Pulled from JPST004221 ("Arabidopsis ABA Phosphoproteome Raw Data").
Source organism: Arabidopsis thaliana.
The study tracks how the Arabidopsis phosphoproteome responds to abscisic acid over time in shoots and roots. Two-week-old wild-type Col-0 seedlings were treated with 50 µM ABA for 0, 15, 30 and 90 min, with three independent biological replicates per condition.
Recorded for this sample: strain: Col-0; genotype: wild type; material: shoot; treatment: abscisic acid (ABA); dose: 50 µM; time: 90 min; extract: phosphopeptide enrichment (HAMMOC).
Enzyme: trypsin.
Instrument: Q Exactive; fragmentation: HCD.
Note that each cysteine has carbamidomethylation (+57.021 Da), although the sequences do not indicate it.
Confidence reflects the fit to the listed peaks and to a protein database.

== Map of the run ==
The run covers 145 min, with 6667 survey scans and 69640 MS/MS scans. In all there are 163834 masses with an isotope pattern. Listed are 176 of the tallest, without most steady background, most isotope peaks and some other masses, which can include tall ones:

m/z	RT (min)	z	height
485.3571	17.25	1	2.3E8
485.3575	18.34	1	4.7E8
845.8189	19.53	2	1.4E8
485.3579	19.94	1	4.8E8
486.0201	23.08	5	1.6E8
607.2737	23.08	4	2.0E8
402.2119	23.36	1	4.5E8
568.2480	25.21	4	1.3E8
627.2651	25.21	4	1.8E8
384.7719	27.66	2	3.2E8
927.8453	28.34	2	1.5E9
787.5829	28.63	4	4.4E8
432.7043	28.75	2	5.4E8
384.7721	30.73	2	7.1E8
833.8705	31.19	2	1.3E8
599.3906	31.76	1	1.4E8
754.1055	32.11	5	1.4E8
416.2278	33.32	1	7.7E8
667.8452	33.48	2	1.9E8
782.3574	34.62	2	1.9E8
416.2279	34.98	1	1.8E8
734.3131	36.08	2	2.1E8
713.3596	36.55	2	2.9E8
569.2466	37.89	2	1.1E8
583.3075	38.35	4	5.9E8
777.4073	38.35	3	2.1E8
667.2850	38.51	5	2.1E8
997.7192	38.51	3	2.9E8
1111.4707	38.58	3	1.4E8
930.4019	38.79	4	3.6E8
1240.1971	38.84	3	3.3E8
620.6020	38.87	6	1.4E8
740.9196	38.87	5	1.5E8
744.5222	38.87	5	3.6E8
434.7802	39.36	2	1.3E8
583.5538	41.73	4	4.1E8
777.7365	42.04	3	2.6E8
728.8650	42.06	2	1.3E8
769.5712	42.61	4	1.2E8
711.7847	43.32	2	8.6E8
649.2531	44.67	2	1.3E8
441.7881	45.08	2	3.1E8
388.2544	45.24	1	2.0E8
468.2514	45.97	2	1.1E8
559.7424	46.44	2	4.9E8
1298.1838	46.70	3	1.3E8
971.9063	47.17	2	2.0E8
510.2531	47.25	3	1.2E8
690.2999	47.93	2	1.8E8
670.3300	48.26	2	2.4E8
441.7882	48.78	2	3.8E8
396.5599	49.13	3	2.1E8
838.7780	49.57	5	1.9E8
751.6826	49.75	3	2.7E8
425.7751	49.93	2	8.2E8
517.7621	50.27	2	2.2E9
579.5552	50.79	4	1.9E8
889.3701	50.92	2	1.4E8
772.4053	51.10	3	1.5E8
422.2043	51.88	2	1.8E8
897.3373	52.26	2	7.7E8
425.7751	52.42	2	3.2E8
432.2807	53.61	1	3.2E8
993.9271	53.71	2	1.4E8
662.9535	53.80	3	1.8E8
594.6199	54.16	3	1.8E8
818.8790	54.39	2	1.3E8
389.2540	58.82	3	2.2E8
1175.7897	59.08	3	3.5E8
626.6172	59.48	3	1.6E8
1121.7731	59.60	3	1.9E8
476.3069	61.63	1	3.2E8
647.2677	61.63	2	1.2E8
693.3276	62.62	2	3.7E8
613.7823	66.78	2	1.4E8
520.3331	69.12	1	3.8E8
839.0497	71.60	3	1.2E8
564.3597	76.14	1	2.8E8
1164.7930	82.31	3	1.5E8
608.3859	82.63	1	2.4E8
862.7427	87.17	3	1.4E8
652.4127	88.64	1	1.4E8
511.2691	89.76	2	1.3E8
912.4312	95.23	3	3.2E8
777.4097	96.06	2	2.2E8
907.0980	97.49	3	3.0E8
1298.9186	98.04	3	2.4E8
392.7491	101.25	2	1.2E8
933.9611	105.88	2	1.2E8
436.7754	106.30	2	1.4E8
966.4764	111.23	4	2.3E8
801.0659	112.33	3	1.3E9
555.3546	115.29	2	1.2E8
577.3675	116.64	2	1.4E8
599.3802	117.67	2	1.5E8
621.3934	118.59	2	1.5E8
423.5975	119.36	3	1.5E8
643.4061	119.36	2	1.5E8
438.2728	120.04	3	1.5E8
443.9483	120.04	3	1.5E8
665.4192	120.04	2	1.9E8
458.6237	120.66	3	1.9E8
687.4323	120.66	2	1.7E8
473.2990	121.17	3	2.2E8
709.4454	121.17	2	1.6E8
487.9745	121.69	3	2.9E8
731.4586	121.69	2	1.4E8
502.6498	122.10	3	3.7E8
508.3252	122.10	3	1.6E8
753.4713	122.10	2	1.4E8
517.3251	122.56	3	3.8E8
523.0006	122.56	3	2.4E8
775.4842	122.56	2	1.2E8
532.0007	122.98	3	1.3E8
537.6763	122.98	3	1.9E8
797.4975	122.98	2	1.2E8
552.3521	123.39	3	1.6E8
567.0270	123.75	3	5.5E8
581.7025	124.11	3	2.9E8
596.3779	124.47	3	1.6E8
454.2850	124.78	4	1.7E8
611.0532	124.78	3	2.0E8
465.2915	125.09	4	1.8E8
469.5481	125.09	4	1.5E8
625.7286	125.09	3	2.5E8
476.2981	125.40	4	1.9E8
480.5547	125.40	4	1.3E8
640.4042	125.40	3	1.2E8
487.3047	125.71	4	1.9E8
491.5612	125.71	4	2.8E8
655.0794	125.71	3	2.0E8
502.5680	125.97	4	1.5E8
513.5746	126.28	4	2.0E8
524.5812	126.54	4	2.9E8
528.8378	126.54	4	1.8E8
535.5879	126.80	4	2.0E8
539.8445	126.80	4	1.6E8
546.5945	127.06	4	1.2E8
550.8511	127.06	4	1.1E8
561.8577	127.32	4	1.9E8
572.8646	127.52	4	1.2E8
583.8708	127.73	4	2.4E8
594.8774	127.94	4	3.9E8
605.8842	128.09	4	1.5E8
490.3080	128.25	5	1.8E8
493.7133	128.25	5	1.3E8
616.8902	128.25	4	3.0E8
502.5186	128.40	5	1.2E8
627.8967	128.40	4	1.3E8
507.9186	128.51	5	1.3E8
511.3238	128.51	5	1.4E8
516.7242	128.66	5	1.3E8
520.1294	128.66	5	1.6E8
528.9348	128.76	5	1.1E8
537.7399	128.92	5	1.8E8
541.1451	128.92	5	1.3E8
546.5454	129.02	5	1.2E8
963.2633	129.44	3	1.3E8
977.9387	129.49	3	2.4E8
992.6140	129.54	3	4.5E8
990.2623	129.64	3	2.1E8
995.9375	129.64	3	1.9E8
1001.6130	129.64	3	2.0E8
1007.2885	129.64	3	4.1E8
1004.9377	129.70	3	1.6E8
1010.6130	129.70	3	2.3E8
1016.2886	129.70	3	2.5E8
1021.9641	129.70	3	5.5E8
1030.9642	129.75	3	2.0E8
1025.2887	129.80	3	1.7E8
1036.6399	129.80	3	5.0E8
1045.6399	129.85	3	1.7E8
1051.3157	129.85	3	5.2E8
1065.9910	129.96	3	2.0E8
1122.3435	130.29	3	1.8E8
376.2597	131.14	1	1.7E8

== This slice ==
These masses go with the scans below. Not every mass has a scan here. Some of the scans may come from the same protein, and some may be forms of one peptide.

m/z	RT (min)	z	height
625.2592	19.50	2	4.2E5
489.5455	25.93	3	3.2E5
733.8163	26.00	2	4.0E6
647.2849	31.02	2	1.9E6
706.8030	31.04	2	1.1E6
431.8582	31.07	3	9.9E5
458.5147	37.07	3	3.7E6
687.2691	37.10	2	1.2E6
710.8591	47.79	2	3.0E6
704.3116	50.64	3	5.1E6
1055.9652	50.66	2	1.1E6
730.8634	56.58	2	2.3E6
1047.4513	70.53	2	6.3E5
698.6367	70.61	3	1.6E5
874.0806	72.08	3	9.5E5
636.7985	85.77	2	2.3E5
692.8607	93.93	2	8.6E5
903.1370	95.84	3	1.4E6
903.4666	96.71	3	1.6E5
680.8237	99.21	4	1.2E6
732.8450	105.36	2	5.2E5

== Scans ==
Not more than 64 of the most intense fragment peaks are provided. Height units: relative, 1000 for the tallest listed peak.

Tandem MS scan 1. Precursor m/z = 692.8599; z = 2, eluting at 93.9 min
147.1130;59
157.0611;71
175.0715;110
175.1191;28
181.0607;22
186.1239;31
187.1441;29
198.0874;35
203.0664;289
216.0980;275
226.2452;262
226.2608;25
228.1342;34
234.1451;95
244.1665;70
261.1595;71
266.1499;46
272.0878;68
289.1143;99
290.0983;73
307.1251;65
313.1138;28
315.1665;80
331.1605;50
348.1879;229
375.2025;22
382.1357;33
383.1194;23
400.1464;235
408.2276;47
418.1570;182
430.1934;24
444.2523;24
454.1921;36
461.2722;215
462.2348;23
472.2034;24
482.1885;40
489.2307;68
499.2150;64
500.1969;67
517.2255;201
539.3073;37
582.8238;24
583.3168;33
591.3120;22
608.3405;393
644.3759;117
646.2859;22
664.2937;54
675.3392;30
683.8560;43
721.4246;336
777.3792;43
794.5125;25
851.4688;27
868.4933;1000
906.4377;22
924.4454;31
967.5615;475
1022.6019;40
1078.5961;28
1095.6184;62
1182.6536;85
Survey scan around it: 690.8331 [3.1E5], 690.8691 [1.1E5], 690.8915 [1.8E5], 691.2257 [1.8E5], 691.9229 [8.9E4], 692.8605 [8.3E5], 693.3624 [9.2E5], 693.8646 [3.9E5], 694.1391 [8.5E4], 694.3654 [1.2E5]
What each peak is:
- y1 +K, 147.1130
- y2 +S, 234.1451
- y3 +N, 348.1879
- y4 +L, 461.2722
- y5 +F, 608.3405
- y6 +L, 721.4246
- y7 +F, 868.4933
- y8 +V, 967.5615
- y9 +Q, 1095.6184
- y10 +S, 1182.6536
- b2 +SD, 203.0664
- b3 +S, 290.0983
- b4 +Q, 418.1570
- b5 +V, 517.2255
- b6 +F, 664.2937
- b7 +L, 777.3792
- b8 +F, 924.4454
- y3-NH3, 331.1605
- y5-NH3, 591.3120
- y7-NH3, 851.4688
- y9-NH3, 1078.5961
- y9-H2O++, 539.3073
- y10-H2O++, 582.8238
- y10-NH3++, 583.3168
- b3-H2O, 272.0878
- b4-H2O, 400.1464
- b5-H2O, 499.2150
- b5-NH3, 500.1969
- b6-H2O, 646.2859
- b8-H2O, 906.4377
- a2, 175.0715
- a5, 489.2307
- parent-H2O++, 683.8560
- SQ-H2O internal, 198.0874
- SQ internal, 216.0980
- QV internal, 228.1342
- FL internal, 261.1595
- SQV internal, 315.1665
- QVF internal, 375.2025
- FLF internal, 408.2276
- DSQV internal, 430.1934
- SQVF internal, 462.2348
Ranked matches: {"SDSQVFLFLNSK": 0.99}

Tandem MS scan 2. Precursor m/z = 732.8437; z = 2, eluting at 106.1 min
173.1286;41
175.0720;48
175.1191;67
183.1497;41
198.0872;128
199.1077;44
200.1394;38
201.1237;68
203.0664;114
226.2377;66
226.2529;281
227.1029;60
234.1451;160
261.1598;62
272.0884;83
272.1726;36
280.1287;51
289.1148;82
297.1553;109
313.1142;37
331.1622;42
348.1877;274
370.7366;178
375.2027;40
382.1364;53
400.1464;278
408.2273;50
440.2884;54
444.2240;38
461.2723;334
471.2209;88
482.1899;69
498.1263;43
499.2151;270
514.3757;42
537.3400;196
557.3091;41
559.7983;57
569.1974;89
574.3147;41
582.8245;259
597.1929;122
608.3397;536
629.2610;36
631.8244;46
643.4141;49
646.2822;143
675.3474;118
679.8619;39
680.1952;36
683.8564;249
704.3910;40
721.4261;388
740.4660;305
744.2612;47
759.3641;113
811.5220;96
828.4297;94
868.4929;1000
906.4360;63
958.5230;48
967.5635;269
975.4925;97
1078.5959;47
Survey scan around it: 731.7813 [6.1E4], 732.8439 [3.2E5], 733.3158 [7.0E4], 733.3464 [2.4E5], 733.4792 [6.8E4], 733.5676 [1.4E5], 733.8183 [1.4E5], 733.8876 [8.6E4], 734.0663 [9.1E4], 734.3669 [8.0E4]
Against scan 1, the neutral mass is about 79.97 Da heavier. Recurring here: scan 1's b2, y2, y3, y4, y5, y6, y7 and y8. Moved by the same mass: that scan's b4 to 498.1263, b5 to 597.1929, b6 to 744.2612.
What each peak is:
- y2 +SK, 234.1451
- y3 +N, 348.1877
- y4 +L, 461.2723
- y5 +F, 608.3397
- y6 +L, 721.4261
- y7 +F, 868.4929
- y8 +V, 967.5635
- b2 +SD, 203.0664
- b4 +S[Phospho]Q, 498.1263
- b5 +V, 597.1929
- b6 +F, 744.2612
- y3-NH3, 331.1622
- y9-NH3, 1078.5959
- y10-H3PO4++, 582.8245
- b3-H3PO4, 272.0884
- b4-H3PO4, 400.1464
- b5-H3PO4, 499.2151
- b6-H3PO4, 646.2822
- b7-H3PO4, 759.3641
- b8-H3PO4, 906.4360
- a2, 175.0720
- a5, 569.1974
- parent-H3PO4++, 683.8564
- FL internal, 261.1598
- QVF internal, 375.2027
- FLF internal, 408.2273
Ranked matches: {"SDS[Phospho]QVFLFLNSK": 0.98}

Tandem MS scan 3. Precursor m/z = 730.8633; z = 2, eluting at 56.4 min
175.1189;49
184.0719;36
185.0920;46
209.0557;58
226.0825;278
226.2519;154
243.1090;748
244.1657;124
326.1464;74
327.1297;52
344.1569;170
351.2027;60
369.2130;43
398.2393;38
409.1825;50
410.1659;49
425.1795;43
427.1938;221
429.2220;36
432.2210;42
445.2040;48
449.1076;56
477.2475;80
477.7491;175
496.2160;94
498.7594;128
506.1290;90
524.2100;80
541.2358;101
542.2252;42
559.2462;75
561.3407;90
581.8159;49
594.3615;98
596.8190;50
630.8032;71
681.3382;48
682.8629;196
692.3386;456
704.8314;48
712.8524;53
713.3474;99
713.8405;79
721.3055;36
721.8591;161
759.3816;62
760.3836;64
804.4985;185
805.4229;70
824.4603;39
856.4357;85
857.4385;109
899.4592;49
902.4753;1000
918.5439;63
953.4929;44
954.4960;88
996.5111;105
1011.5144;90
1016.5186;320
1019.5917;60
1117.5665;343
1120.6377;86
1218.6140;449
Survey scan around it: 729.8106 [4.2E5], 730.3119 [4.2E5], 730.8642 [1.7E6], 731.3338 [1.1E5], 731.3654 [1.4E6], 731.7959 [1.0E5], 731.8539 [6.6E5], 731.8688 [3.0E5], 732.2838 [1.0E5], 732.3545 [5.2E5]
What each peak is:
- y2 +PK, 244.1657
- y3 +T[Phospho], 425.1795
- y4 +A, 496.2160
- y6 +PV, 692.3386
- y7 +L, 805.4229
- y8 +P, 902.4753
- y9 +N, 1016.5186
- y10 +T, 1117.5665
- y11 +T, 1218.6140
- b2 +NQ, 243.1090
- b3 +T, 344.1569
- b4 +T, 445.2040
- b5 +N, 559.2462
- y4-H3PO4, 398.2393
- y6-H3PO4, 594.3615
- y8-H3PO4, 804.4985
- y9-H3PO4, 918.5439
- y10-H3PO4, 1019.5917
- y11-H3PO4, 1120.6377
- b2-NH3, 226.0825
- b3-H2O, 326.1464
- b3-NH3, 327.1297
- b4-H2O, 427.1938
- b5-H2O, 541.2358
- b5-NH3, 542.2252
- parent-H2O++, 721.8591
Ranked matches: {"NQTTNPLPVAT[Phospho]PK": 0.99}

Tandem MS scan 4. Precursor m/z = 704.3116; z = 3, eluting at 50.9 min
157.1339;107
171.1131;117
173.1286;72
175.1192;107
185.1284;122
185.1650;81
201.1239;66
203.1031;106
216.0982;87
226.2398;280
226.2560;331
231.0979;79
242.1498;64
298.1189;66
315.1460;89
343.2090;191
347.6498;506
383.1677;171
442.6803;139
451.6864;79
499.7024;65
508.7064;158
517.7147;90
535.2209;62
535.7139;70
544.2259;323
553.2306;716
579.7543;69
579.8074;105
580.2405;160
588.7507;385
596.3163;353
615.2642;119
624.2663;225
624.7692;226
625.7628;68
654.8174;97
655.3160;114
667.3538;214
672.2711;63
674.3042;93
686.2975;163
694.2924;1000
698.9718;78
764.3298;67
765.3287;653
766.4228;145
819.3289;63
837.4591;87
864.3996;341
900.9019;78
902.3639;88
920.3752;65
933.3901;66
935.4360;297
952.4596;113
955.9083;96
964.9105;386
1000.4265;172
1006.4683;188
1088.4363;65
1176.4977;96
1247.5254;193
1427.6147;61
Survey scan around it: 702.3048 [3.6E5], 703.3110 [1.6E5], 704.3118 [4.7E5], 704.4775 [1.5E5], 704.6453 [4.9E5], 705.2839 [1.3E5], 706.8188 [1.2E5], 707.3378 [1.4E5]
What each peak is:
- y1 +R, 175.1192
- y3 +PA, 343.2090
- y6 +PSS[Phospho], 694.2924
- y6++, 347.6498
- y7 +A, 765.3287
- y7++, 383.1677
- y8 +V, 864.3996
- y9 +A, 935.4360
- y10 +A, 1006.4683
- b2 +QW, 315.1460
- b8, 819.3289
- b9 +T, 920.3752
- b12 +NAA, 1176.4977
- b13 +A, 1247.5254
- y6-H3PO4, 596.3163
- y7-H3PO4, 667.3538
- y8-H3PO4, 766.4228
- y9-H3PO4, 837.4591
- b2-NH3, 298.1189
- b9-H2O, 902.3639
- b11-NH3, 1088.4363
- AV internal, 171.1131
- TT internal, 203.1031
- TN internal, 216.0982
- AAV internal, 242.1498
Ranked matches: {"QWSGDSGTTNAAAVAPSS[Phospho]PAR": 0.85, "QWSGDSGTTNAAAVAPS[Phospho]SPAR": 0.15}
Localization is not certain.

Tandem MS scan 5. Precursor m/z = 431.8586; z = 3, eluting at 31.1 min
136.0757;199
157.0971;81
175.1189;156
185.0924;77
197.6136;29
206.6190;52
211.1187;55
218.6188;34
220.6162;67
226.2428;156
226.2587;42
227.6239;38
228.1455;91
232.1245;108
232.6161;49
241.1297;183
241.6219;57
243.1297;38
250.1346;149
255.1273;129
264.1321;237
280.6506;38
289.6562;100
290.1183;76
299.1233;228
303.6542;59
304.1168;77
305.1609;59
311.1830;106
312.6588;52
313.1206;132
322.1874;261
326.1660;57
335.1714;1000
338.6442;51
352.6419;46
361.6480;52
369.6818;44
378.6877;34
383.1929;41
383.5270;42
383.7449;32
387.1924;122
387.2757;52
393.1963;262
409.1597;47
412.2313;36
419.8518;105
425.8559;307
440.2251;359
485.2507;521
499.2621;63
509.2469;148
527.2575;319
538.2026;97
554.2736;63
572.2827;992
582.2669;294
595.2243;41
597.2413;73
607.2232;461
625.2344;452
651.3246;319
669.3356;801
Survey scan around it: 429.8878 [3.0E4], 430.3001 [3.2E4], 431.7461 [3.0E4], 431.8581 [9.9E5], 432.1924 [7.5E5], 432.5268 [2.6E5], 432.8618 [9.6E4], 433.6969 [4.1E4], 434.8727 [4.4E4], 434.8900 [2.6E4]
What each peak is:
- y1 +R, 175.1189
- y2 +F, 322.1874
- y3 +Y, 485.2507
- y3++, 243.1297
- y4 +S, 572.2827
- y5 +P, 669.3356
- y5++, 335.1714
- y6++ +S, 378.6877
- b2 +AR, 228.1455
- b3 +T[Phospho], 409.1597
- b4 +E, 538.2026
- b5 +S, 625.2344
- b5++, 313.1206
- b6++ +P, 361.6480
- y2-NH3, 305.1609
- y4-H2O, 554.2736
- y5-H2O, 651.3246
- y5-H2O++, 326.1660
- y6-H2O++, 369.6818
- b2-NH3, 211.1187
- b3-H3PO4, 311.1830
- b4-H3PO4, 440.2251
- b4-H3PO4++, 220.6162
- b5-H3PO4, 527.2575
- b5-H2O, 607.2232
- b5-H3PO4++, 264.1321
- b5-H2O++, 304.1168
- b6-H3PO4++, 312.6588
- b6-H2O++, 352.6419
- a5, 597.2413
- parent-H2O+++, 425.8559
- SP-CO internal, 157.0971
- SP internal, 185.0924
- imm Y, 136.0757
Ranked matches: {"ART[Phospho]ESPSYFR": 0.99}

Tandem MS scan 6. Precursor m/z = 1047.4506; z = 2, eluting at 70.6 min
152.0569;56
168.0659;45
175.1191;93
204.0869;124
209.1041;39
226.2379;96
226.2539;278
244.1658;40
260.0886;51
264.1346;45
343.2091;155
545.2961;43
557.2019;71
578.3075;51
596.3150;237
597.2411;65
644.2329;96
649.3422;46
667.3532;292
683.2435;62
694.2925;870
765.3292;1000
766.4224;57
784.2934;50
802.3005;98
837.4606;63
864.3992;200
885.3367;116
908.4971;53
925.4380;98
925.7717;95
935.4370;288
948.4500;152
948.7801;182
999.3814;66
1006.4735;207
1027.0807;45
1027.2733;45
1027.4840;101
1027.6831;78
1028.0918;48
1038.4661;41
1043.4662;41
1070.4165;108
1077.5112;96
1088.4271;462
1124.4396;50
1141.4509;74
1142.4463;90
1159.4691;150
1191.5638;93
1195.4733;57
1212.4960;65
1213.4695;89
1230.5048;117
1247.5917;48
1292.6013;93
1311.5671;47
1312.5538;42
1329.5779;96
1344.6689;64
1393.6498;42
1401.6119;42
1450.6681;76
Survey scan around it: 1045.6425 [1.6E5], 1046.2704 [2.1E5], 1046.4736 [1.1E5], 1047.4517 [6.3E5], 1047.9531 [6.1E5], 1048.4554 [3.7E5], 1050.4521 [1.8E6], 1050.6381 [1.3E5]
Against scan 4, this peptide measures about 17.03 Da lighter. Recurring here: scan 4's y1, y3, y6, y7, y8, y9 and y10. Moved by the same mass: scan 4's b8 to 802.3005, b12 to 1159.4691, b13 to 1230.5048.
What each peak is:
- y1 +R, 175.1191
- y3 +PA, 343.2091
- y5 +SS[Phospho], 597.2411
- y6 +P, 694.2925
- y7 +A, 765.3292
- y8 +V, 864.3992
- y9 +A, 935.4370
- y10 +A, 1006.4735
- y11 +A, 1077.5112
- y12 +N, 1191.5638
- y13 +T, 1292.6013
- y14 +T, 1393.6498
- y15 +G, 1450.6681
- b5, 557.2019
- b6 +S, 644.2329
- b8 +GT, 802.3005
- b11 +TNA, 1088.4271
- b12 +A, 1159.4691
- b13 +A, 1230.5048
- b14 +V, 1329.5779
- y6-H3PO4, 596.3150
- y7-H3PO4, 667.3532
- y8-H3PO4, 766.4224
- y9-H3PO4, 837.4606
- y10-H3PO4, 908.4971
- b7-H2O, 683.2435
- b8-H2O, 784.2934
- b9-H2O, 885.3367
- b10-H2O, 999.3814
- b11-H2O, 1070.4165
- b12-H2O, 1141.4509
- b12-NH3, 1142.4463
- b13-H2O, 1212.4960
- b13-NH3, 1213.4695
- b14-H2O, 1311.5671
- b14-NH3, 1312.5538
- SGD internal, 260.0886
Ranked matches: {"[Gln->pyro-Glu]-QWSGDSGTTNAAAVAPSS[Phospho]PAR": 0.90, "[Gln->pyro-Glu]-QWSGDSGTTNAAAVAPS[Phospho]SPAR": 0.05}
Localization is not certain.

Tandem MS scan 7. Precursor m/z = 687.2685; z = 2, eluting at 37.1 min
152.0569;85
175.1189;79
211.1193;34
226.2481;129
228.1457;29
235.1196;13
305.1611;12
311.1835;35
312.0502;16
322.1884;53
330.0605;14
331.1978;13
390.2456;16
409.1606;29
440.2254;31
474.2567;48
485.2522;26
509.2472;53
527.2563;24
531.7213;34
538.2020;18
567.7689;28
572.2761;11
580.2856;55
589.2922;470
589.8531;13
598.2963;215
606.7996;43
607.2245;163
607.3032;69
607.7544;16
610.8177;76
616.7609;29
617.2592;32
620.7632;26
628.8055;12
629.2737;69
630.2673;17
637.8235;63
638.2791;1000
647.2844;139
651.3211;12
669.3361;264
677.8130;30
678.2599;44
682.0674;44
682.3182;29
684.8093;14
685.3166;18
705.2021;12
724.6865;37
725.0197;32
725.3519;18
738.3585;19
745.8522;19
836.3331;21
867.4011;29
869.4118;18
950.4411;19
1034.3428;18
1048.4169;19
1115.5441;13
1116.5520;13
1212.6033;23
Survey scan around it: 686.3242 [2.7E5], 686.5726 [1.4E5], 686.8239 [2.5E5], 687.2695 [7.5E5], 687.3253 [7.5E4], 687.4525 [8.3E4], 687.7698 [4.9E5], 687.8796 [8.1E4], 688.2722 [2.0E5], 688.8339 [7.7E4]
Compared with scan 5, the neutral mass is about 79.97 Da heavier. Recurring here: scan 5's b2, b3, b4, y1, y2, y3 and y5. Shifted by that mass: scan 5's b5 to 705.2021.
What each peak is:
- y1 +R, 175.1189
- y2 +F, 322.1884
- y3 +Y, 485.2522
- y5 +PS, 669.3361
- y6 +S[Phospho], 836.3331
- b2 +AR, 228.1457
- b3 +T[Phospho], 409.1606
- b4 +E, 538.2020
- b5 +S[Phospho], 705.2021
- y2-NH3, 305.1611
- y5-H2O, 651.3211
- y6-H3PO4, 738.3585
- y7-H3PO4, 867.4011
- y8-H3PO4, 1048.4169
- b2-NH3, 211.1193
- b3-H3PO4, 311.1835
- b4-H3PO4, 440.2254
- b5-H3PO4, 607.2245
- b8-H2O, 1034.3428
- parent-H3PO4++, 638.2791
- parent-H2O++, 678.2599
Ranked matches: {"ART[Phospho]ES[Phospho]PSYFR": 0.99}

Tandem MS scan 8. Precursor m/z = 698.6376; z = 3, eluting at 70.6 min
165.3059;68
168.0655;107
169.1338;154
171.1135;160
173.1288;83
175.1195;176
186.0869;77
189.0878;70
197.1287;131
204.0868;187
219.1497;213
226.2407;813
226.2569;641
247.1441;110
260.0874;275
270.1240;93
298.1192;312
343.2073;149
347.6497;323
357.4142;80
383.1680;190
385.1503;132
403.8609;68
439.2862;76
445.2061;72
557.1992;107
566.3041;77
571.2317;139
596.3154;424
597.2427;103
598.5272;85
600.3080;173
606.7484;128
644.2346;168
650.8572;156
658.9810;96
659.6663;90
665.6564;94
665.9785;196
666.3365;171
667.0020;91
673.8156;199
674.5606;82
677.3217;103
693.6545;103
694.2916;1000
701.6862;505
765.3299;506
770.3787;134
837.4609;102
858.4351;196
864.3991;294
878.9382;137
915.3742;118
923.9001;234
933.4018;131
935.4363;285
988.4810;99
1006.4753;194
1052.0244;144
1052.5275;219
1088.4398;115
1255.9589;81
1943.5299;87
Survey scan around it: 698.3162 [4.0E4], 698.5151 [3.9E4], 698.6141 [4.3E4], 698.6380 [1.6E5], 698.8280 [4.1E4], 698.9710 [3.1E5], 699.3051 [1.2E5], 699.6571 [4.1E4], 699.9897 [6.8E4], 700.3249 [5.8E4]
The same neutral mass as scan 6, at another charge and at about the same time. The peaks in common include that scan's y1, y3, y5, y6, y7, y8, y9 and y10.
What each peak is:
- y1 +R, 175.1195
- y3 +PA, 343.2073
- y5 +SS[Phospho], 597.2427
- y6 +P, 694.2916
- y6++, 347.6497
- y7 +A, 765.3299
- y7++, 383.1680
- y8 +V, 864.3991
- y9 +A, 935.4363
- y10 +A, 1006.4753
- b2 +[Gln->pyro-Glu]-QW, 298.1192
- b3 +S, 385.1503
- b5 +GD, 557.1992
- b6 +S, 644.2346
- b11, 1088.4398
- y6-H3PO4, 596.3154
- y9-H3PO4, 837.4609
- a2, 270.1240
- parent-H3PO4+++, 665.9785
- AV internal, 171.1135
- NA internal, 186.0869
- SGD internal, 260.0874
Ranked matches: {"[Gln->pyro-Glu]-QWSGDSGTTNAAAVAPSS[Phospho]PAR": 0.85, "[Gln->pyro-Glu]-QWSGDSGTTNAAAVAPS[Phospho]SPAR": 0.10}
Localization is not certain.

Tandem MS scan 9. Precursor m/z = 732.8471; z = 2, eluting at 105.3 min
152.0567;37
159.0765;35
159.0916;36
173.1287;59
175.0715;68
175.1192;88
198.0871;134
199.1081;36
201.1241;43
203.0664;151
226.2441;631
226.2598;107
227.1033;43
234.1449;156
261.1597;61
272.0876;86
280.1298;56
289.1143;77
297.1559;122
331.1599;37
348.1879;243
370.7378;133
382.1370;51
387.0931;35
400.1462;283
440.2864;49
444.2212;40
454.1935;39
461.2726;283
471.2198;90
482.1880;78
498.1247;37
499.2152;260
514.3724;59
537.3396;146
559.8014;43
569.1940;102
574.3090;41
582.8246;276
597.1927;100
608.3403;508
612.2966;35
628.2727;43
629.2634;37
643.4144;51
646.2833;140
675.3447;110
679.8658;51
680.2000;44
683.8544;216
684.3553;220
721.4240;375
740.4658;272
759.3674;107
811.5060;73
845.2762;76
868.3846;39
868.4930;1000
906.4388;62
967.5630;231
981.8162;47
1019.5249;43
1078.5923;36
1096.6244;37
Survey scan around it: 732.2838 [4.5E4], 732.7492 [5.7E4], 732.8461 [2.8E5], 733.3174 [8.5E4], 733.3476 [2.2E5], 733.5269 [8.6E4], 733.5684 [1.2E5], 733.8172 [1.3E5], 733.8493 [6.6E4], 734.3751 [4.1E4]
The same precursor as scan 2. Recurring here: that scan's b5, y2, y3, y4, y5, y6, y7 and y8.
What each peak is:
- y2 +SK, 234.1449
- y3 +N, 348.1879
- y4 +L, 461.2726
- y5 +F, 608.3403
- y6 +L, 721.4240
- y7 +F, 868.4930
- y8 +V, 967.5630
- b2 +SD, 203.0664
- b4 +S[Phospho]Q, 498.1247
- b5 +V, 597.1927
- y3-NH3, 331.1599
- y9-NH3, 1078.5923
- y10-H3PO4++, 582.8246
- b3-H3PO4, 272.0876
- b4-H3PO4, 400.1462
- b5-H3PO4, 499.2152
- b6-H3PO4, 646.2833
- b7-H3PO4, 759.3674
- b8-H3PO4, 906.4388
- b9-H3PO4, 1019.5249
- a2, 175.0715
- a5, 569.1940
- parent-H3PO4++, 683.8544
- FL internal, 261.1597
- parent-H3PO4++ isotope, 684.3553
Ranked matches: {"SDS[Phospho]QVFLFLNSK": 0.90}

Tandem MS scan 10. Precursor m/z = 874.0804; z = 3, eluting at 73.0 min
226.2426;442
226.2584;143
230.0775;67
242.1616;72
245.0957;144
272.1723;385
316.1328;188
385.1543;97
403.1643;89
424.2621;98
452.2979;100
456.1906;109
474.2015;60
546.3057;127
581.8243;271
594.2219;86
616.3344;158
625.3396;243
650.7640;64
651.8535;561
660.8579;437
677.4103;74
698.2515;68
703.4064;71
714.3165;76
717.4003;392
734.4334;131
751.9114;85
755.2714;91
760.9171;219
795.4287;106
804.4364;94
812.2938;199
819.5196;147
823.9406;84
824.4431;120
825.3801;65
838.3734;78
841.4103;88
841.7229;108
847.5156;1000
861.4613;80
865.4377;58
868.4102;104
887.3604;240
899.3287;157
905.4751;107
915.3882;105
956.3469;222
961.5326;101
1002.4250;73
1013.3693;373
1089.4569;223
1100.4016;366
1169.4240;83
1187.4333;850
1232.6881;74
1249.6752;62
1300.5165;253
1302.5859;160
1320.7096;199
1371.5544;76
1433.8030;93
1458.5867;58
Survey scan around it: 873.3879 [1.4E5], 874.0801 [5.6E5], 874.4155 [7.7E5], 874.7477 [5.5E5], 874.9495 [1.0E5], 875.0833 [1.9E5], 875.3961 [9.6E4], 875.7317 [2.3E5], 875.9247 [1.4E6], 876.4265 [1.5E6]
What each peak is: none made
Ranked matches: unassigned

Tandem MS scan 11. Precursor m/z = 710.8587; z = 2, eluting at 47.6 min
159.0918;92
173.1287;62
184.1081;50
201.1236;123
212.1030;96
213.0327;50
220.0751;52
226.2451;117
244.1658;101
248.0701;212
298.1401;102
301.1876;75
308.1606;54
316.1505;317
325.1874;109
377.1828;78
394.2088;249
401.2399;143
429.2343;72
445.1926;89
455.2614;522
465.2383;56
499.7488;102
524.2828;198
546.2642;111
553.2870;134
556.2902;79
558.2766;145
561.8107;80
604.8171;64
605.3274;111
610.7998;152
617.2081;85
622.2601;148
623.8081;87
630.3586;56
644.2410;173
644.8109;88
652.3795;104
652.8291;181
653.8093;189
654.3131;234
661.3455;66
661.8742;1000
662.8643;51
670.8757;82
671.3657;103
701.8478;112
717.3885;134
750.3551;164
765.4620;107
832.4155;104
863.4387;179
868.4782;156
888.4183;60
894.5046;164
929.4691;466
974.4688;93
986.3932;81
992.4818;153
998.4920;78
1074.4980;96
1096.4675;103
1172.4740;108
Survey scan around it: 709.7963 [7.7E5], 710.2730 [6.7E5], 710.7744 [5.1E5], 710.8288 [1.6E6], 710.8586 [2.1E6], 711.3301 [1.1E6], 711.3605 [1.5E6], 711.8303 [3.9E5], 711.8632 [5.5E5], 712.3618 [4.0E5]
What each peak is:
- y2 +PK, 244.1658
- y3 +G, 301.1876
- y5 +PG, 455.2614
- y6 +S[Phospho], 622.2601
- y7 +K, 750.3551
- y8 +L, 863.4387
- y9 +E, 992.4818
- y10++ +I, 553.2870
- y11++ +D, 610.7998
- y12++ +S, 654.3131
- b2 +LS, 201.1236
- b3 +D, 316.1505
- b4 +I, 429.2343
- b5 +E, 558.2766
- b6 +L, 671.3657
- y6-H3PO4, 524.2828
- y7-H3PO4, 652.3795
- y8-H3PO4, 765.4620
- y9-H3PO4, 894.5046
- y9-H2O, 974.4688
- y11-H3PO4++, 561.8107
- y12-H3PO4++, 605.3274
- b3-H2O, 298.1401
- b8-H3PO4, 868.4782
- a2, 173.1287
- a4, 401.2399
- parent-H3PO4++, 661.8742
- parent-H2O++, 701.8478
- PGG internal, 212.1030
- SDIE internal, 445.1926
Ranked matches: {"LSDIELKS[Phospho]PGGPK": 0.99}

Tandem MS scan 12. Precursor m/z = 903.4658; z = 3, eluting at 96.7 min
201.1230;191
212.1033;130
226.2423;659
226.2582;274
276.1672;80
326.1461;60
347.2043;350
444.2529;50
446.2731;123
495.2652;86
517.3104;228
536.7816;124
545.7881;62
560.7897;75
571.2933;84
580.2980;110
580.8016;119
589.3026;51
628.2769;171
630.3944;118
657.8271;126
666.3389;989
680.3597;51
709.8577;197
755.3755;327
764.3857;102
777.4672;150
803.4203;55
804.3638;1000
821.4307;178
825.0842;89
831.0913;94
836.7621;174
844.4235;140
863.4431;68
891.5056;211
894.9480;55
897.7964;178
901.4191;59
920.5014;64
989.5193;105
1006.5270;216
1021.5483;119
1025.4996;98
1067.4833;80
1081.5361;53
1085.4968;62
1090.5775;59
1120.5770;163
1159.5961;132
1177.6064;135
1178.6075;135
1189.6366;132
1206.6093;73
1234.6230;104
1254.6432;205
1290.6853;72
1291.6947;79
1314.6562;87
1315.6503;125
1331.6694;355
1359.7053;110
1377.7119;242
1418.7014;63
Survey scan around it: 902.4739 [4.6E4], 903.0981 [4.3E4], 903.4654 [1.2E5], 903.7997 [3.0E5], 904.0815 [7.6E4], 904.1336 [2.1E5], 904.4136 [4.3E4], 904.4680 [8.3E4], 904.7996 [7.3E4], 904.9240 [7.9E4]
What each peak is:
- y2 +TR, 276.1672
- y3 +A, 347.2043
- y4 +V, 446.2731
- y5 +A, 517.3104
- y6 +I, 630.3944
- y7 +F, 777.4672
- y8 +N, 891.5056
- y9 +N[Deamidated], 1006.5270
- y10 +N, 1120.5770
- y10++, 560.7897
- y11 +N, 1234.6230
- y12 +P, 1331.6694
- y12++, 666.3389
- y13 +S, 1418.7014
- y13++, 709.8577
- y16++ +PAT, 844.4235
- y17++ +T, 894.9480
- y24++, 1254.6432
- y24+++, 836.7621
- b2 +VT, 201.1230
- b9, 920.5014
- b10 +T, 1021.5483
- b12 +PA, 1189.6366
- b13 +T, 1290.6853
- b14 +S, 1377.7119
- y12-NH3, 1314.6562
- y12-NH3++, 657.8271
- b14-H2O, 1359.7053
- b14-H2O++, 680.3597
- parent-NH3+++, 897.7964
- PN internal, 212.1033
- PNN internal, 326.1461
- b13 isotope, 1291.6947
- y12-NH3 isotope, 1315.6503
Ranked matches: {"VTPPGLHAFTPATSPNNN[Deamidated]NFIAVATR": 0.90}

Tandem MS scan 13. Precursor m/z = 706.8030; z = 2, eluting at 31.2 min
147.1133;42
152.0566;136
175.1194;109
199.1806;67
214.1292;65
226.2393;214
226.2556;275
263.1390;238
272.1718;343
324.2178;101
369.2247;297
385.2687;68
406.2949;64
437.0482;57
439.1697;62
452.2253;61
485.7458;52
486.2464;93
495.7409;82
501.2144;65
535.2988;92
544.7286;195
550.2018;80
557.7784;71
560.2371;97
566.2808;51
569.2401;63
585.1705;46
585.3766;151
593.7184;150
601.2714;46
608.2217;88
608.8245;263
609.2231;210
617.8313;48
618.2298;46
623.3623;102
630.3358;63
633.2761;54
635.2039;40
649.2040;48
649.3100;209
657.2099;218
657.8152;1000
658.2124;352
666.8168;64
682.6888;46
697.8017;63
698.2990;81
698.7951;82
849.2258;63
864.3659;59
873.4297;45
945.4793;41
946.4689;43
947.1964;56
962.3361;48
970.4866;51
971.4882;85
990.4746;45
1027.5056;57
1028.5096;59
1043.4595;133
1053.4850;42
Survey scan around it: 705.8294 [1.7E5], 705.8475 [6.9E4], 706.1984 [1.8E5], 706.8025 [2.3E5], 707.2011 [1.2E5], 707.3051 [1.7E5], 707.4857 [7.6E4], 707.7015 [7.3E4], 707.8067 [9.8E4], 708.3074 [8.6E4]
What each peak is:
- y1 +R, 175.1194
- y2 +P, 272.1718
- y3 +S[Phospho], 439.1697
- y7, 962.3361
- y8++ +H, 550.2018
- y9++ +S, 593.7184
- y7-H3PO4, 864.3659
- y8-H3PO4++, 501.2144
- y9-H3PO4++, 544.7286
- y10-H3PO4++, 601.2714
- b9-H3PO4, 1043.4595
- a2, 199.1806
- parent-H3PO4++, 657.8152
- parent-H2O++, 697.8017
- parent-H2O++ isotope, 698.2990
- parent-H2O++ 2nd isotope, 698.7951
Ranked matches: {"ILSHS[Phospho]QEVS[Phospho]PR": 0.99}

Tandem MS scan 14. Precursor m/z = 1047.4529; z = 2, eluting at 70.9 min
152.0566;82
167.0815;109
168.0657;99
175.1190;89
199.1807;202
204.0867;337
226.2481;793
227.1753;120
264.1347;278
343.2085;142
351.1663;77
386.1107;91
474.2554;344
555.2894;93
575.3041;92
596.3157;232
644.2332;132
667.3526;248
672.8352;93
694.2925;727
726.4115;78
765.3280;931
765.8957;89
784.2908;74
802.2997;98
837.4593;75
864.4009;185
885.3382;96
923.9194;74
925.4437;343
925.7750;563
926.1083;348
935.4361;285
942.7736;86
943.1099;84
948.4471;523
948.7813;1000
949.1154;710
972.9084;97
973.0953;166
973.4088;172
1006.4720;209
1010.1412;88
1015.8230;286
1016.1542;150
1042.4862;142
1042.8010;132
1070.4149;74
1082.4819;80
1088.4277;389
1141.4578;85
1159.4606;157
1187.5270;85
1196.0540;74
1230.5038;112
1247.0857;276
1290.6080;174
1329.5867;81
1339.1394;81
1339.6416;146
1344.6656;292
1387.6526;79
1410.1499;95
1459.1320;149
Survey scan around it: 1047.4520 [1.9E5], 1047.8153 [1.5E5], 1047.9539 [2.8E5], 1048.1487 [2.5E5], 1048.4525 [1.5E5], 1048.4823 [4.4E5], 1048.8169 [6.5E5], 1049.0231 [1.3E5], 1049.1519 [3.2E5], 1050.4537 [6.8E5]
Same neutral mass as scan 8, in a different charge state and at about the same time. Recurring here: that scan's b11, y1, y3, y6, y7, y8, y9 and y10.
What each peak is:
- y1 +R, 175.1190
- y3 +PA, 343.2085
- y6 +PSS[Phospho], 694.2925
- y7 +A, 765.3280
- y8 +V, 864.4009
- y9 +A, 935.4361
- y10 +A, 1006.4720
- b6, 644.2332
- b8 +GT, 802.2997
- b11 +TNA, 1088.4277
- b12 +A, 1159.4606
- b13 +A, 1230.5038
- y6-H3PO4, 596.3157
- y7-H3PO4, 667.3526
- y9-H3PO4, 837.4593
- b8-H2O, 784.2908
- b9-H2O, 885.3382
- b11-H2O, 1070.4149
- b12-H2O, 1141.4578
Ranked matches: {"[Gln->pyro-Glu]-QWSGDSGTTNAAAVAPSS[Phospho]PAR": 0.80, "[Gln->pyro-Glu]-QWSGDSGTTNAAAVAPS[Phospho]SPAR": 0.10}
Localization is not certain.

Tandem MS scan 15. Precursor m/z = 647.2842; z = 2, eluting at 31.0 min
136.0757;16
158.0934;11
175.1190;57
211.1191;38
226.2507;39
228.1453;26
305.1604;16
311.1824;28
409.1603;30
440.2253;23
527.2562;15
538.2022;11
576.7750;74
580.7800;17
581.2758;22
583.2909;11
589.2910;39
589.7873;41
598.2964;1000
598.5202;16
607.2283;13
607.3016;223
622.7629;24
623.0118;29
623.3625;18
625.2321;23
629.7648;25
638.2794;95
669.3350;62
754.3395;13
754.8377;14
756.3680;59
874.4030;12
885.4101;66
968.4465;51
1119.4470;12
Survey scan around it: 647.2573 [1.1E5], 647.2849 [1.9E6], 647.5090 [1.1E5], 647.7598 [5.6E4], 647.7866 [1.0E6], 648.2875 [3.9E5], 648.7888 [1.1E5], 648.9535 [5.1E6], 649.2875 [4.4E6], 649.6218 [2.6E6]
The same neutral mass as scan 5, at another charge and at about the same time. Shared peaks include scan 5's b2, b3, b4, b5, y1 and y5.
What each peak is:
- y1 +R, 175.1190
- y5, 669.3350
- y6 +S, 756.3680
- y7 +E, 885.4101
- b2 +AR, 228.1453
- b3 +T[Phospho], 409.1603
- b4 +E, 538.2022
- b5 +S, 625.2321
- b9, 1119.4470
- y1-NH3, 158.0934
- y2-NH3, 305.1604
- y8-H3PO4, 968.4465
- b2-NH3, 211.1191
- b3-H3PO4, 311.1824
- b4-H3PO4, 440.2253
- b5-H3PO4, 527.2562
- b5-H2O, 607.2283
- b8-H3PO4, 874.4030
- parent-H3PO4++, 598.2964
- parent-H2O++, 638.2794
- imm Y, 136.0757
Ranked matches: {"ART[Phospho]ESPSYFR": 0.99}

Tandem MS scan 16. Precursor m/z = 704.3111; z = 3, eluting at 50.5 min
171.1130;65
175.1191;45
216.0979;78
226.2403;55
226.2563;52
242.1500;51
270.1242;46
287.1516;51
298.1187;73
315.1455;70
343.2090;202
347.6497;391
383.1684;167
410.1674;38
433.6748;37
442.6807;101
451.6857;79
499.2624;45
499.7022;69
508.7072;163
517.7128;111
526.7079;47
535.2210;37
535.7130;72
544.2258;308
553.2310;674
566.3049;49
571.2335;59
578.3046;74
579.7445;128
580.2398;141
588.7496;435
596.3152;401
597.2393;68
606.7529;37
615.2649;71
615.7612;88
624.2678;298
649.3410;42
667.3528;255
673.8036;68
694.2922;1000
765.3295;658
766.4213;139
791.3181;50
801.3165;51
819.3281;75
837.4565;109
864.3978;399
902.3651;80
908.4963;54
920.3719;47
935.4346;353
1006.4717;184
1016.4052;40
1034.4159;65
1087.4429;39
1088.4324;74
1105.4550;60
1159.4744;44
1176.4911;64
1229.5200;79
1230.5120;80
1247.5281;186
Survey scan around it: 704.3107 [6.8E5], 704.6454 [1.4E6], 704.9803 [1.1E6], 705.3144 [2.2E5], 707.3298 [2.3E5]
The same precursor as scan 4 and at about the same time. Shared peaks include that scan's y3, y6, y6++, y7, y7++, y8, y9 and y10.
What each peak is:
- y1 +R, 175.1191
- y3 +PA, 343.2090
- y5 +SS[Phospho], 597.2393
- y6 +P, 694.2922
- y6++, 347.6497
- y7 +A, 765.3295
- y7++, 383.1684
- y8 +V, 864.3978
- y9 +A, 935.4346
- y10 +A, 1006.4717
- b2 +QW, 315.1455
- b8, 819.3281
- b9 +T, 920.3719
- b10 +N, 1034.4159
- b11 +A, 1105.4550
- b12 +A, 1176.4911
- b13 +A, 1247.5281
- y5-H3PO4, 499.2624
- y6-H3PO4, 596.3152
- y7-H3PO4, 667.3528
- y8-H3PO4, 766.4213
- y9-H3PO4, 837.4565
- y10-H3PO4, 908.4963
- b2-NH3, 298.1187
- b8-H2O, 801.3165
- b9-H2O, 902.3651
- b10-H2O, 1016.4052
- b11-H2O, 1087.4429
- b11-NH3, 1088.4324
- b12-NH3, 1159.4744
- b13-H2O, 1229.5200
- b13-NH3, 1230.5120
- a2, 287.1516
- AV internal, 171.1130
- TN internal, 216.0979
- AAV internal, 242.1500
Ranked matches: {"QWSGDSGTTNAAAVAPSS[Phospho]PAR": 0.80, "QWSGDSGTTNAAAVAPS[Phospho]SPAR": 0.20}
Localization is not certain.

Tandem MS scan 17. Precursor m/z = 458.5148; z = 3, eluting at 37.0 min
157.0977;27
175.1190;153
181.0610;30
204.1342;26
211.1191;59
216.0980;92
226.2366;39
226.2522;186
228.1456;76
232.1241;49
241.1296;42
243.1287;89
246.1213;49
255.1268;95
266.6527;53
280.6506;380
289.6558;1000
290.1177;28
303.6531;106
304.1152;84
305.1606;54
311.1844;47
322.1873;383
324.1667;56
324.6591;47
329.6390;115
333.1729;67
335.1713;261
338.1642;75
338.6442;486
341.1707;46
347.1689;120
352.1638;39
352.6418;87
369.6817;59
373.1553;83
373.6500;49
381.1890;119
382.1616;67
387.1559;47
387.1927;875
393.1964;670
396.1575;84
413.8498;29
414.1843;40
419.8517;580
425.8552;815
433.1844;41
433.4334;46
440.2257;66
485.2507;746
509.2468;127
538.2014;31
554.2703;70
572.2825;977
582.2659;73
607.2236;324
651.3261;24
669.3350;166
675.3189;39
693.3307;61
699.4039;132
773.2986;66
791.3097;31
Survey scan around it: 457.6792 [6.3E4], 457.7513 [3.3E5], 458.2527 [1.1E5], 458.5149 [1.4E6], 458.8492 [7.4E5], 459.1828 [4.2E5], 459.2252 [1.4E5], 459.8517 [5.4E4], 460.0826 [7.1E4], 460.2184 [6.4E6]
Same neutral mass as scan 7, in a different charge state and at about the same time. The peaks in common include that scan's b2, b4, y1, y2, y3 and y5.
What each peak is:
- y1 +R, 175.1190
- y2 +F, 322.1873
- y3 +Y, 485.2507
- y3++, 243.1287
- y4 +S, 572.2825
- y5 +P, 669.3350
- y5++, 335.1713
- b2 +AR, 228.1456
- b4 +T[Phospho]E, 538.2014
- y2-NH3, 305.1606
- y4-H2O, 554.2703
- y5-H2O, 651.3261
- y6-H3PO4++, 369.6817
- b2-NH3, 211.1191
- b3-H3PO4, 311.1844
- b4-H3PO4, 440.2257
- b5-H3PO4, 607.2236
- b5-H3PO4++, 304.1152
- b6-H3PO4++, 352.6418
- b7-H3PO4, 791.3097
- b7-H3PO4++, 396.1575
- parent-H3PO4+++, 425.8552
Ranked matches: {"ART[Phospho]ES[Phospho]PSYFR": 0.99}

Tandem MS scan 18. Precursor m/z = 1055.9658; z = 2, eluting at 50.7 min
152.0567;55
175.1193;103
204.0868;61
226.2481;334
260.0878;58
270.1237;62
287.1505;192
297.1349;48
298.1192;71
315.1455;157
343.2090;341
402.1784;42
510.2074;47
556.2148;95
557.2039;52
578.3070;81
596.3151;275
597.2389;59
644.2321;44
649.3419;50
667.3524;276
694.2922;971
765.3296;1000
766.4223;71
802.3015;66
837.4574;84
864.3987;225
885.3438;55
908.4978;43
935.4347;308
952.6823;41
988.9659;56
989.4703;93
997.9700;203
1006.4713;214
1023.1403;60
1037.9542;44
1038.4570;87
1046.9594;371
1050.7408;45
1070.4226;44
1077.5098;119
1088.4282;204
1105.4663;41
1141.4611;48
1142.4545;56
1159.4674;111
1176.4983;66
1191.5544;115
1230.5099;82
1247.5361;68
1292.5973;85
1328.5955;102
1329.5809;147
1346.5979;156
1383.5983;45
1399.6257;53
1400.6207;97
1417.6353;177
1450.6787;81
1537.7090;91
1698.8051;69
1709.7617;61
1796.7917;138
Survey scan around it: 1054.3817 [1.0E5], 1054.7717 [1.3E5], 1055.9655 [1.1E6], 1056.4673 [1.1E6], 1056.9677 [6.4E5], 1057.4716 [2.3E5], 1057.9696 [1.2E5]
The same neutral mass as scan 4, at another charge and at about the same time. The peaks in common include that scan's b13, y1, y3, y6, y7, y8, y9 and y10.
What each peak is:
- y1 +R, 175.1193
- y3 +PA, 343.2090
- y4 +S[Phospho], 510.2074
- y5 +S, 597.2389
- y6 +P, 694.2922
- y7 +A, 765.3296
- y8 +V, 864.3987
- y9 +A, 935.4347
- y10 +A, 1006.4713
- y11 +A, 1077.5098
- y12 +N, 1191.5544
- y13 +T, 1292.5973
- y15 +GT, 1450.6787
- y16 +S, 1537.7090
- y18 +GD, 1709.7617
- y19 +S, 1796.7917
- b2 +QW, 315.1455
- b3 +S, 402.1784
- b12, 1176.4983
- b13 +A, 1247.5361
- b14 +V, 1346.5979
- b15 +A, 1417.6353
- y6-H3PO4, 596.3151
- y7-H3PO4, 667.3524
- y8-H3PO4, 766.4223
- y9-H3PO4, 837.4574
- y10-H3PO4, 908.4978
- y19-H3PO4, 1698.8051
- b2-H2O, 297.1349
- b2-NH3, 298.1192
- b5-H2O, 556.2148
- b5-NH3, 557.2039
- b6-NH3, 644.2321
- b8-NH3, 802.3015
- b11-NH3, 1088.4282
- b12-NH3, 1159.4674
- b13-NH3, 1230.5099
- b14-H2O, 1328.5955
- b14-NH3, 1329.5809
- b15-H2O, 1399.6257
- b15-NH3, 1400.6207
- a2, 287.1505
- parent-H2O++, 1046.9594
- SGD internal, 260.0878
Ranked matches: {"QWSGDSGTTNAAAVAPSS[Phospho]PAR": 0.98}

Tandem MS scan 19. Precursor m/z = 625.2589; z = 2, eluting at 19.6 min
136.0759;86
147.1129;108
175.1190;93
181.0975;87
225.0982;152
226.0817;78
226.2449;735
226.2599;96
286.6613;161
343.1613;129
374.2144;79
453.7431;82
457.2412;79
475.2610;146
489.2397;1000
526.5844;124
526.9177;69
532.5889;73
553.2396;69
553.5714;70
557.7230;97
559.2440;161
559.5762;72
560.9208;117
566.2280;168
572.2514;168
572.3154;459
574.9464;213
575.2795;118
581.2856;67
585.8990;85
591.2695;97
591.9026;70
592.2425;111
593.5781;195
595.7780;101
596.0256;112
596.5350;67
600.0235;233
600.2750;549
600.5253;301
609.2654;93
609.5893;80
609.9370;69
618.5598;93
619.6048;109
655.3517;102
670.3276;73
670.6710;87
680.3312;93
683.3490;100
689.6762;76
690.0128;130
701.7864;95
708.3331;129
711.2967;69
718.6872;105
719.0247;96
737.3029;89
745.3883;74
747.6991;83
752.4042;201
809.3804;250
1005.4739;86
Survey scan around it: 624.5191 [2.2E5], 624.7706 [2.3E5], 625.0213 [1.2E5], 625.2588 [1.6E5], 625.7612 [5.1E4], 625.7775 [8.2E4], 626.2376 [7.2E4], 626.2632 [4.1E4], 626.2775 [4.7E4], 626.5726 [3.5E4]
What each peak is:
- y1 +K, 147.1129
- y6, 708.3331
- y7 +T, 809.3804
- y7-CH4SO, 745.3883
- y9-H3PO4++, 489.2397
- b4-H3PO4, 343.1613
Ranked matches: {"SSS[Phospho]VTNM[Oxidation]SNVK": 0.55, "S[Phospho]SSVTNM[Oxidation]SNVK": 0.25, "SS[Phospho]SVTNM[Oxidation]SNVK": 0.10}
Localization is not certain.

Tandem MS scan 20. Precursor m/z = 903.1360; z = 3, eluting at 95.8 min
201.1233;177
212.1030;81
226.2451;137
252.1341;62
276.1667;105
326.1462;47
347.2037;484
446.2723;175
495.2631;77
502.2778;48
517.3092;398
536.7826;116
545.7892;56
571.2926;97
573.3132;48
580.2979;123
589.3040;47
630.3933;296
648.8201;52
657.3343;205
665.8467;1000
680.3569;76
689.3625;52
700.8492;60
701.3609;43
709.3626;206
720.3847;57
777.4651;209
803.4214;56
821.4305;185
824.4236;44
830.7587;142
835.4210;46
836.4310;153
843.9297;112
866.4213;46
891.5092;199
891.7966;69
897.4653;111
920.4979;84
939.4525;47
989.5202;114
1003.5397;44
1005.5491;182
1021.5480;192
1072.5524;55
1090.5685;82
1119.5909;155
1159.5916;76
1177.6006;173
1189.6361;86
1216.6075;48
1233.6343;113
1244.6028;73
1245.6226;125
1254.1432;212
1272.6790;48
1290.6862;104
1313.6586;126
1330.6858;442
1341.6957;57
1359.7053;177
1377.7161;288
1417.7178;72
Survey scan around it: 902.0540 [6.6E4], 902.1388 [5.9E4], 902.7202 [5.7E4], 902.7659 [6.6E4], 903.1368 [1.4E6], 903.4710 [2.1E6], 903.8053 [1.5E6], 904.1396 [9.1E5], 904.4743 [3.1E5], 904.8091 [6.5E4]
Against scan 12, the neutral mass is about 0.99 Da lighter. Shared peaks include that scan's b14, y2, y3, y4, y5, y6, y7 and y8. Shifted by that mass, divided by the ion's charge: scan 12's y9 to 1005.5491, y10 to 1119.5909, y11 to 1233.6343, y12 to 1330.6858, y12++ to 665.8467.
What each peak is:
- y2 +TR, 276.1667
- y3 +A, 347.2037
- y4 +V, 446.2723
- y5 +A, 517.3092
- y6 +I, 630.3933
- y7 +F, 777.4651
- y8 +N, 891.5092
- y9 +N, 1005.5491
- y10 +N, 1119.5909
- y11 +N, 1233.6343
- y12 +P, 1330.6858
- y12++, 665.8467
- y13 +S, 1417.7178
- y13++, 709.3626
- y16++ +PAT, 843.9297
- y24++, 1254.1432
- y24+++, 836.4310
- b2 +VT, 201.1233
- b9, 920.4979
- b10 +T, 1021.5480
- b12 +PA, 1189.6361
- b13 +T, 1290.6862
- b14 +S, 1377.7161
- b14++, 689.3625
- y12-NH3, 1313.6586
- y12-NH3++, 657.3343
- y13-NH3++, 700.8492
- y16-NH3++, 835.4210
- y24-NH3++, 1245.6226
- b10-H2O, 1003.5397
- b13-H2O, 1272.6790
- b14-H2O, 1359.7053
- b14-H2O++, 680.3569
- parent-NH3+++, 897.4653
- PN internal, 212.1030
- PPG internal, 252.1341
- PNN internal, 326.1462
- PPGLH internal, 502.2778
- PPGLHA internal, 573.3132
Ranked matches: {"VTPPGLHAFTPATSPNNNNFIAVATR": 0.99}

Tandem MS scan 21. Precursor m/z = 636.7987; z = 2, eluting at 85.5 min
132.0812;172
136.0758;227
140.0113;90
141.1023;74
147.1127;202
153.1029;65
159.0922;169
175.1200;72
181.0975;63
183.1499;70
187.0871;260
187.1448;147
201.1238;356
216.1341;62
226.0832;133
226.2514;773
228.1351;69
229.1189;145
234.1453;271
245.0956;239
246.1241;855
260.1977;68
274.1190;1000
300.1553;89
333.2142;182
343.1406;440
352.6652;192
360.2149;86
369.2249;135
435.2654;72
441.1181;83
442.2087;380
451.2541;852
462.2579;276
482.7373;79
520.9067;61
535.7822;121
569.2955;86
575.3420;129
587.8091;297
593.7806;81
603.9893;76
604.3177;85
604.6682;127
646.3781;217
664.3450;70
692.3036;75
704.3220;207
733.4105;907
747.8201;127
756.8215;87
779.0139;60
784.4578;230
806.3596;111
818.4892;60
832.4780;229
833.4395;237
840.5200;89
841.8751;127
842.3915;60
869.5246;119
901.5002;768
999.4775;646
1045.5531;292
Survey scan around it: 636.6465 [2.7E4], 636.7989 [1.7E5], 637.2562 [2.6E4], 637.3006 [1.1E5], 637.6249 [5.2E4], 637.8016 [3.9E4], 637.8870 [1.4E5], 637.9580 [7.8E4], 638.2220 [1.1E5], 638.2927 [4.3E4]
What each peak is:
- y1 +K, 147.1127
- y2 +S, 234.1453
- y3 +V, 333.2142
- y4 +E, 462.2579
- y5 +L, 575.3420
- y6 +A, 646.3781
- y7 +S, 733.4105
- y8 +V, 832.4780
- y9 +S[Phospho], 999.4775
- b2 +SW, 274.1190
- b3 +S[Phospho], 441.1181
- y2-H2O, 216.1341
- y9-H3PO4, 901.5002
- y9-H3PO4++, 451.2541
- b3-H3PO4, 343.1406
- b4-H3PO4, 442.2087
- a2, 246.1241
- parent-H3PO4++, 587.8091
- EV-CO internal, 201.1238
- EV internal, 229.1189
- imm W, 159.0922
Ranked matches: {"SWS[Phospho]VSALEVSK": 0.99}

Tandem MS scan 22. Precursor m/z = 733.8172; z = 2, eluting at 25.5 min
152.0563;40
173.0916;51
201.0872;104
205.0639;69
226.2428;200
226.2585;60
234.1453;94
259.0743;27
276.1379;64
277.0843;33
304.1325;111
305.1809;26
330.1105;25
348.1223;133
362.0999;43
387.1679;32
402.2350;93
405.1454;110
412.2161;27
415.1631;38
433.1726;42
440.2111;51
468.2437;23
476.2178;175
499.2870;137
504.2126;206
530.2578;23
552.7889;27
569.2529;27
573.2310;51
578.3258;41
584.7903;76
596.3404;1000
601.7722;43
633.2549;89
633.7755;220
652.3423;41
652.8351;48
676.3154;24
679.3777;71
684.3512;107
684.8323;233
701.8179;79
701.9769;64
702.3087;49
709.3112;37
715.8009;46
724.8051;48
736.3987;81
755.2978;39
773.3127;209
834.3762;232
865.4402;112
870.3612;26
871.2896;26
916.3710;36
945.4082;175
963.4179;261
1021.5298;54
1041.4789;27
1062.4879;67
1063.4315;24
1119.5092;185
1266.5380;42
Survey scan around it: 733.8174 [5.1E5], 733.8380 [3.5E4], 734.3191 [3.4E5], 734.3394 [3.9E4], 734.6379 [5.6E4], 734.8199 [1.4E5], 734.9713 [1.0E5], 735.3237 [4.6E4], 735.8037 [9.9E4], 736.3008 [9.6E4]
What each peak is:
- y2 +SK, 234.1453
- y3 +A, 305.1809
- y4 +P, 402.2350
- y5 +P, 499.2870
- y6 +P, 596.3404
- y8 +GT[Phospho], 834.3762
- y9 +E, 963.4179
- y10 +V, 1062.4879
- y11 +G, 1119.5092
- y12 +M[Oxidation], 1266.5380
- y12++, 633.7755
- b2 +AE, 201.0872
- b3 +M[Oxidation], 348.1223
- b4 +G, 405.1454
- b5 +V, 504.2126
- b6 +E, 633.2549
- b8 +GT[Phospho], 871.2896
- y6-H2O, 578.3258
- y7-H3PO4, 679.3777
- y8-H3PO4, 736.3987
- y9-H3PO4, 865.4402
- y9-H2O, 945.4082
- y11-H3PO4, 1021.5298
- y12-H3PO4++, 584.7903
- y12-CH4SO++, 601.7722
- b3-H2O, 330.1105
- b5-CH4SO, 440.2111
- b6-CH4SO, 569.2529
- b8-H3PO4, 773.3127
- b9-H3PO4, 870.3612
- a2, 173.0916
- a5, 476.2178
- parent-H3PO4++, 684.8323
- parent-CH4SO++, 701.8179
- parent-H2O++, 724.8051
- M[Oxidation]G internal, 205.0639
- EM[Oxidation]-H2O internal, 259.0743
- EM[Oxidation] internal, 277.0843
- M[Oxidation]GV internal, 304.1325
- EM[Oxidation]GV internal, 433.1726
Ranked matches: {"AEM[Oxidation]GVEGT[Phospho]PPPASK": 0.99}

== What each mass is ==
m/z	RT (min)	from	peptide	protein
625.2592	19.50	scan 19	SSS[Phospho]VTNM[Oxidation]SNVK (site uncertain)	Uncharacterized protein T31B5_80 (Q9LYV0)
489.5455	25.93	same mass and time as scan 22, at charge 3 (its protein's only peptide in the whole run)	AEM[Oxidation]GVEGT[Phospho]PPPASK	HSBP (rests on one peptide)
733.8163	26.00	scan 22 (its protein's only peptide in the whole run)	AEM[Oxidation]GVEGT[Phospho]PPPASK	HSBP (rests on one peptide)
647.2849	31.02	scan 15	ART[Phospho]ESPSYFR	Uncharacterized protein T31B5_80 (Q9LYV0)
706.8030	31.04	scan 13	ILSHS[Phospho]QEVS[Phospho]PR	Uncharacterized protein AT4g14740 (O23330)
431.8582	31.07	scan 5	ART[Phospho]ESPSYFR	Uncharacterized protein T31B5_80 (Q9LYV0)
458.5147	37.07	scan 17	ART[Phospho]ES[Phospho]PSYFR	Uncharacterized protein T31B5_80 (Q9LYV0)
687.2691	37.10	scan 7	ART[Phospho]ES[Phospho]PSYFR	Uncharacterized protein T31B5_80 (Q9LYV0)
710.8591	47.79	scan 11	LSDIELKS[Phospho]PGGPK	Uncharacterized protein T31B5_80 (Q9LYV0)
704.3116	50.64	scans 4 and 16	QWSGDSGTTNAAAVAPSS[Phospho]PAR (site uncertain)	Uncharacterized protein T31B5_80 (Q9LYV0)
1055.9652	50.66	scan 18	QWSGDSGTTNAAAVAPSS[Phospho]PAR	Uncharacterized protein T31B5_80 (Q9LYV0)
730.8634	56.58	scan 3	NQTTNPLPVAT[Phospho]PK	Uncharacterized protein T31B5_80 (Q9LYV0)
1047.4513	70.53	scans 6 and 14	[Gln->pyro-Glu]-QWSGDSGTTNAAAVAPSS[Phospho]PAR (site uncertain)	Uncharacterized protein T31B5_80 (Q9LYV0)
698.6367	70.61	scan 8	[Gln->pyro-Glu]-QWSGDSGTTNAAAVAPSS[Phospho]PAR (site uncertain)	Uncharacterized protein T31B5_80 (Q9LYV0)
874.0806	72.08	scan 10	not assigned	-
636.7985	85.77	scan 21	SWS[Phospho]VSALEVSK	Uncharacterized protein AT4g14740 (O23330)
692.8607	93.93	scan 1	SDSQVFLFLNSK	RPL24A (or a close relative)
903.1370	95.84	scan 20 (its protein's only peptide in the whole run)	VTPPGLHAFTPATSPNNNNFIAVATR	hypothetical protein (A0A178WNC1) (rests on one peptide)
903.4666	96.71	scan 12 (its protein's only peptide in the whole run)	VTPPGLHAFTPATSPNNN[Deamidated]NFIAVATR	hypothetical protein (A0A178WNC1) (rests on one peptide)
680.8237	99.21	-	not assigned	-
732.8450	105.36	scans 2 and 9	SDS[Phospho]QVFLFLNSK	RPL24A (or a close relative)

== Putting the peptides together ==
- Scans 3, 4, 5, 6, 7, 8, 11, 14, 15, 16, 17, 18 and 19: 5 peptides of Uncharacterized protein T31B5_80 (T31B5_80, Q9LYV0). These scans cover residues 4-34, 40-50, 155-167 and 461-473 of its 576 residues.
- Scans 13 and 21: 2 peptides of Uncharacterized protein AT4g14740 (dl3410c, O23330). These scans cover residues 31-41 and 100-110 of its 495 residues.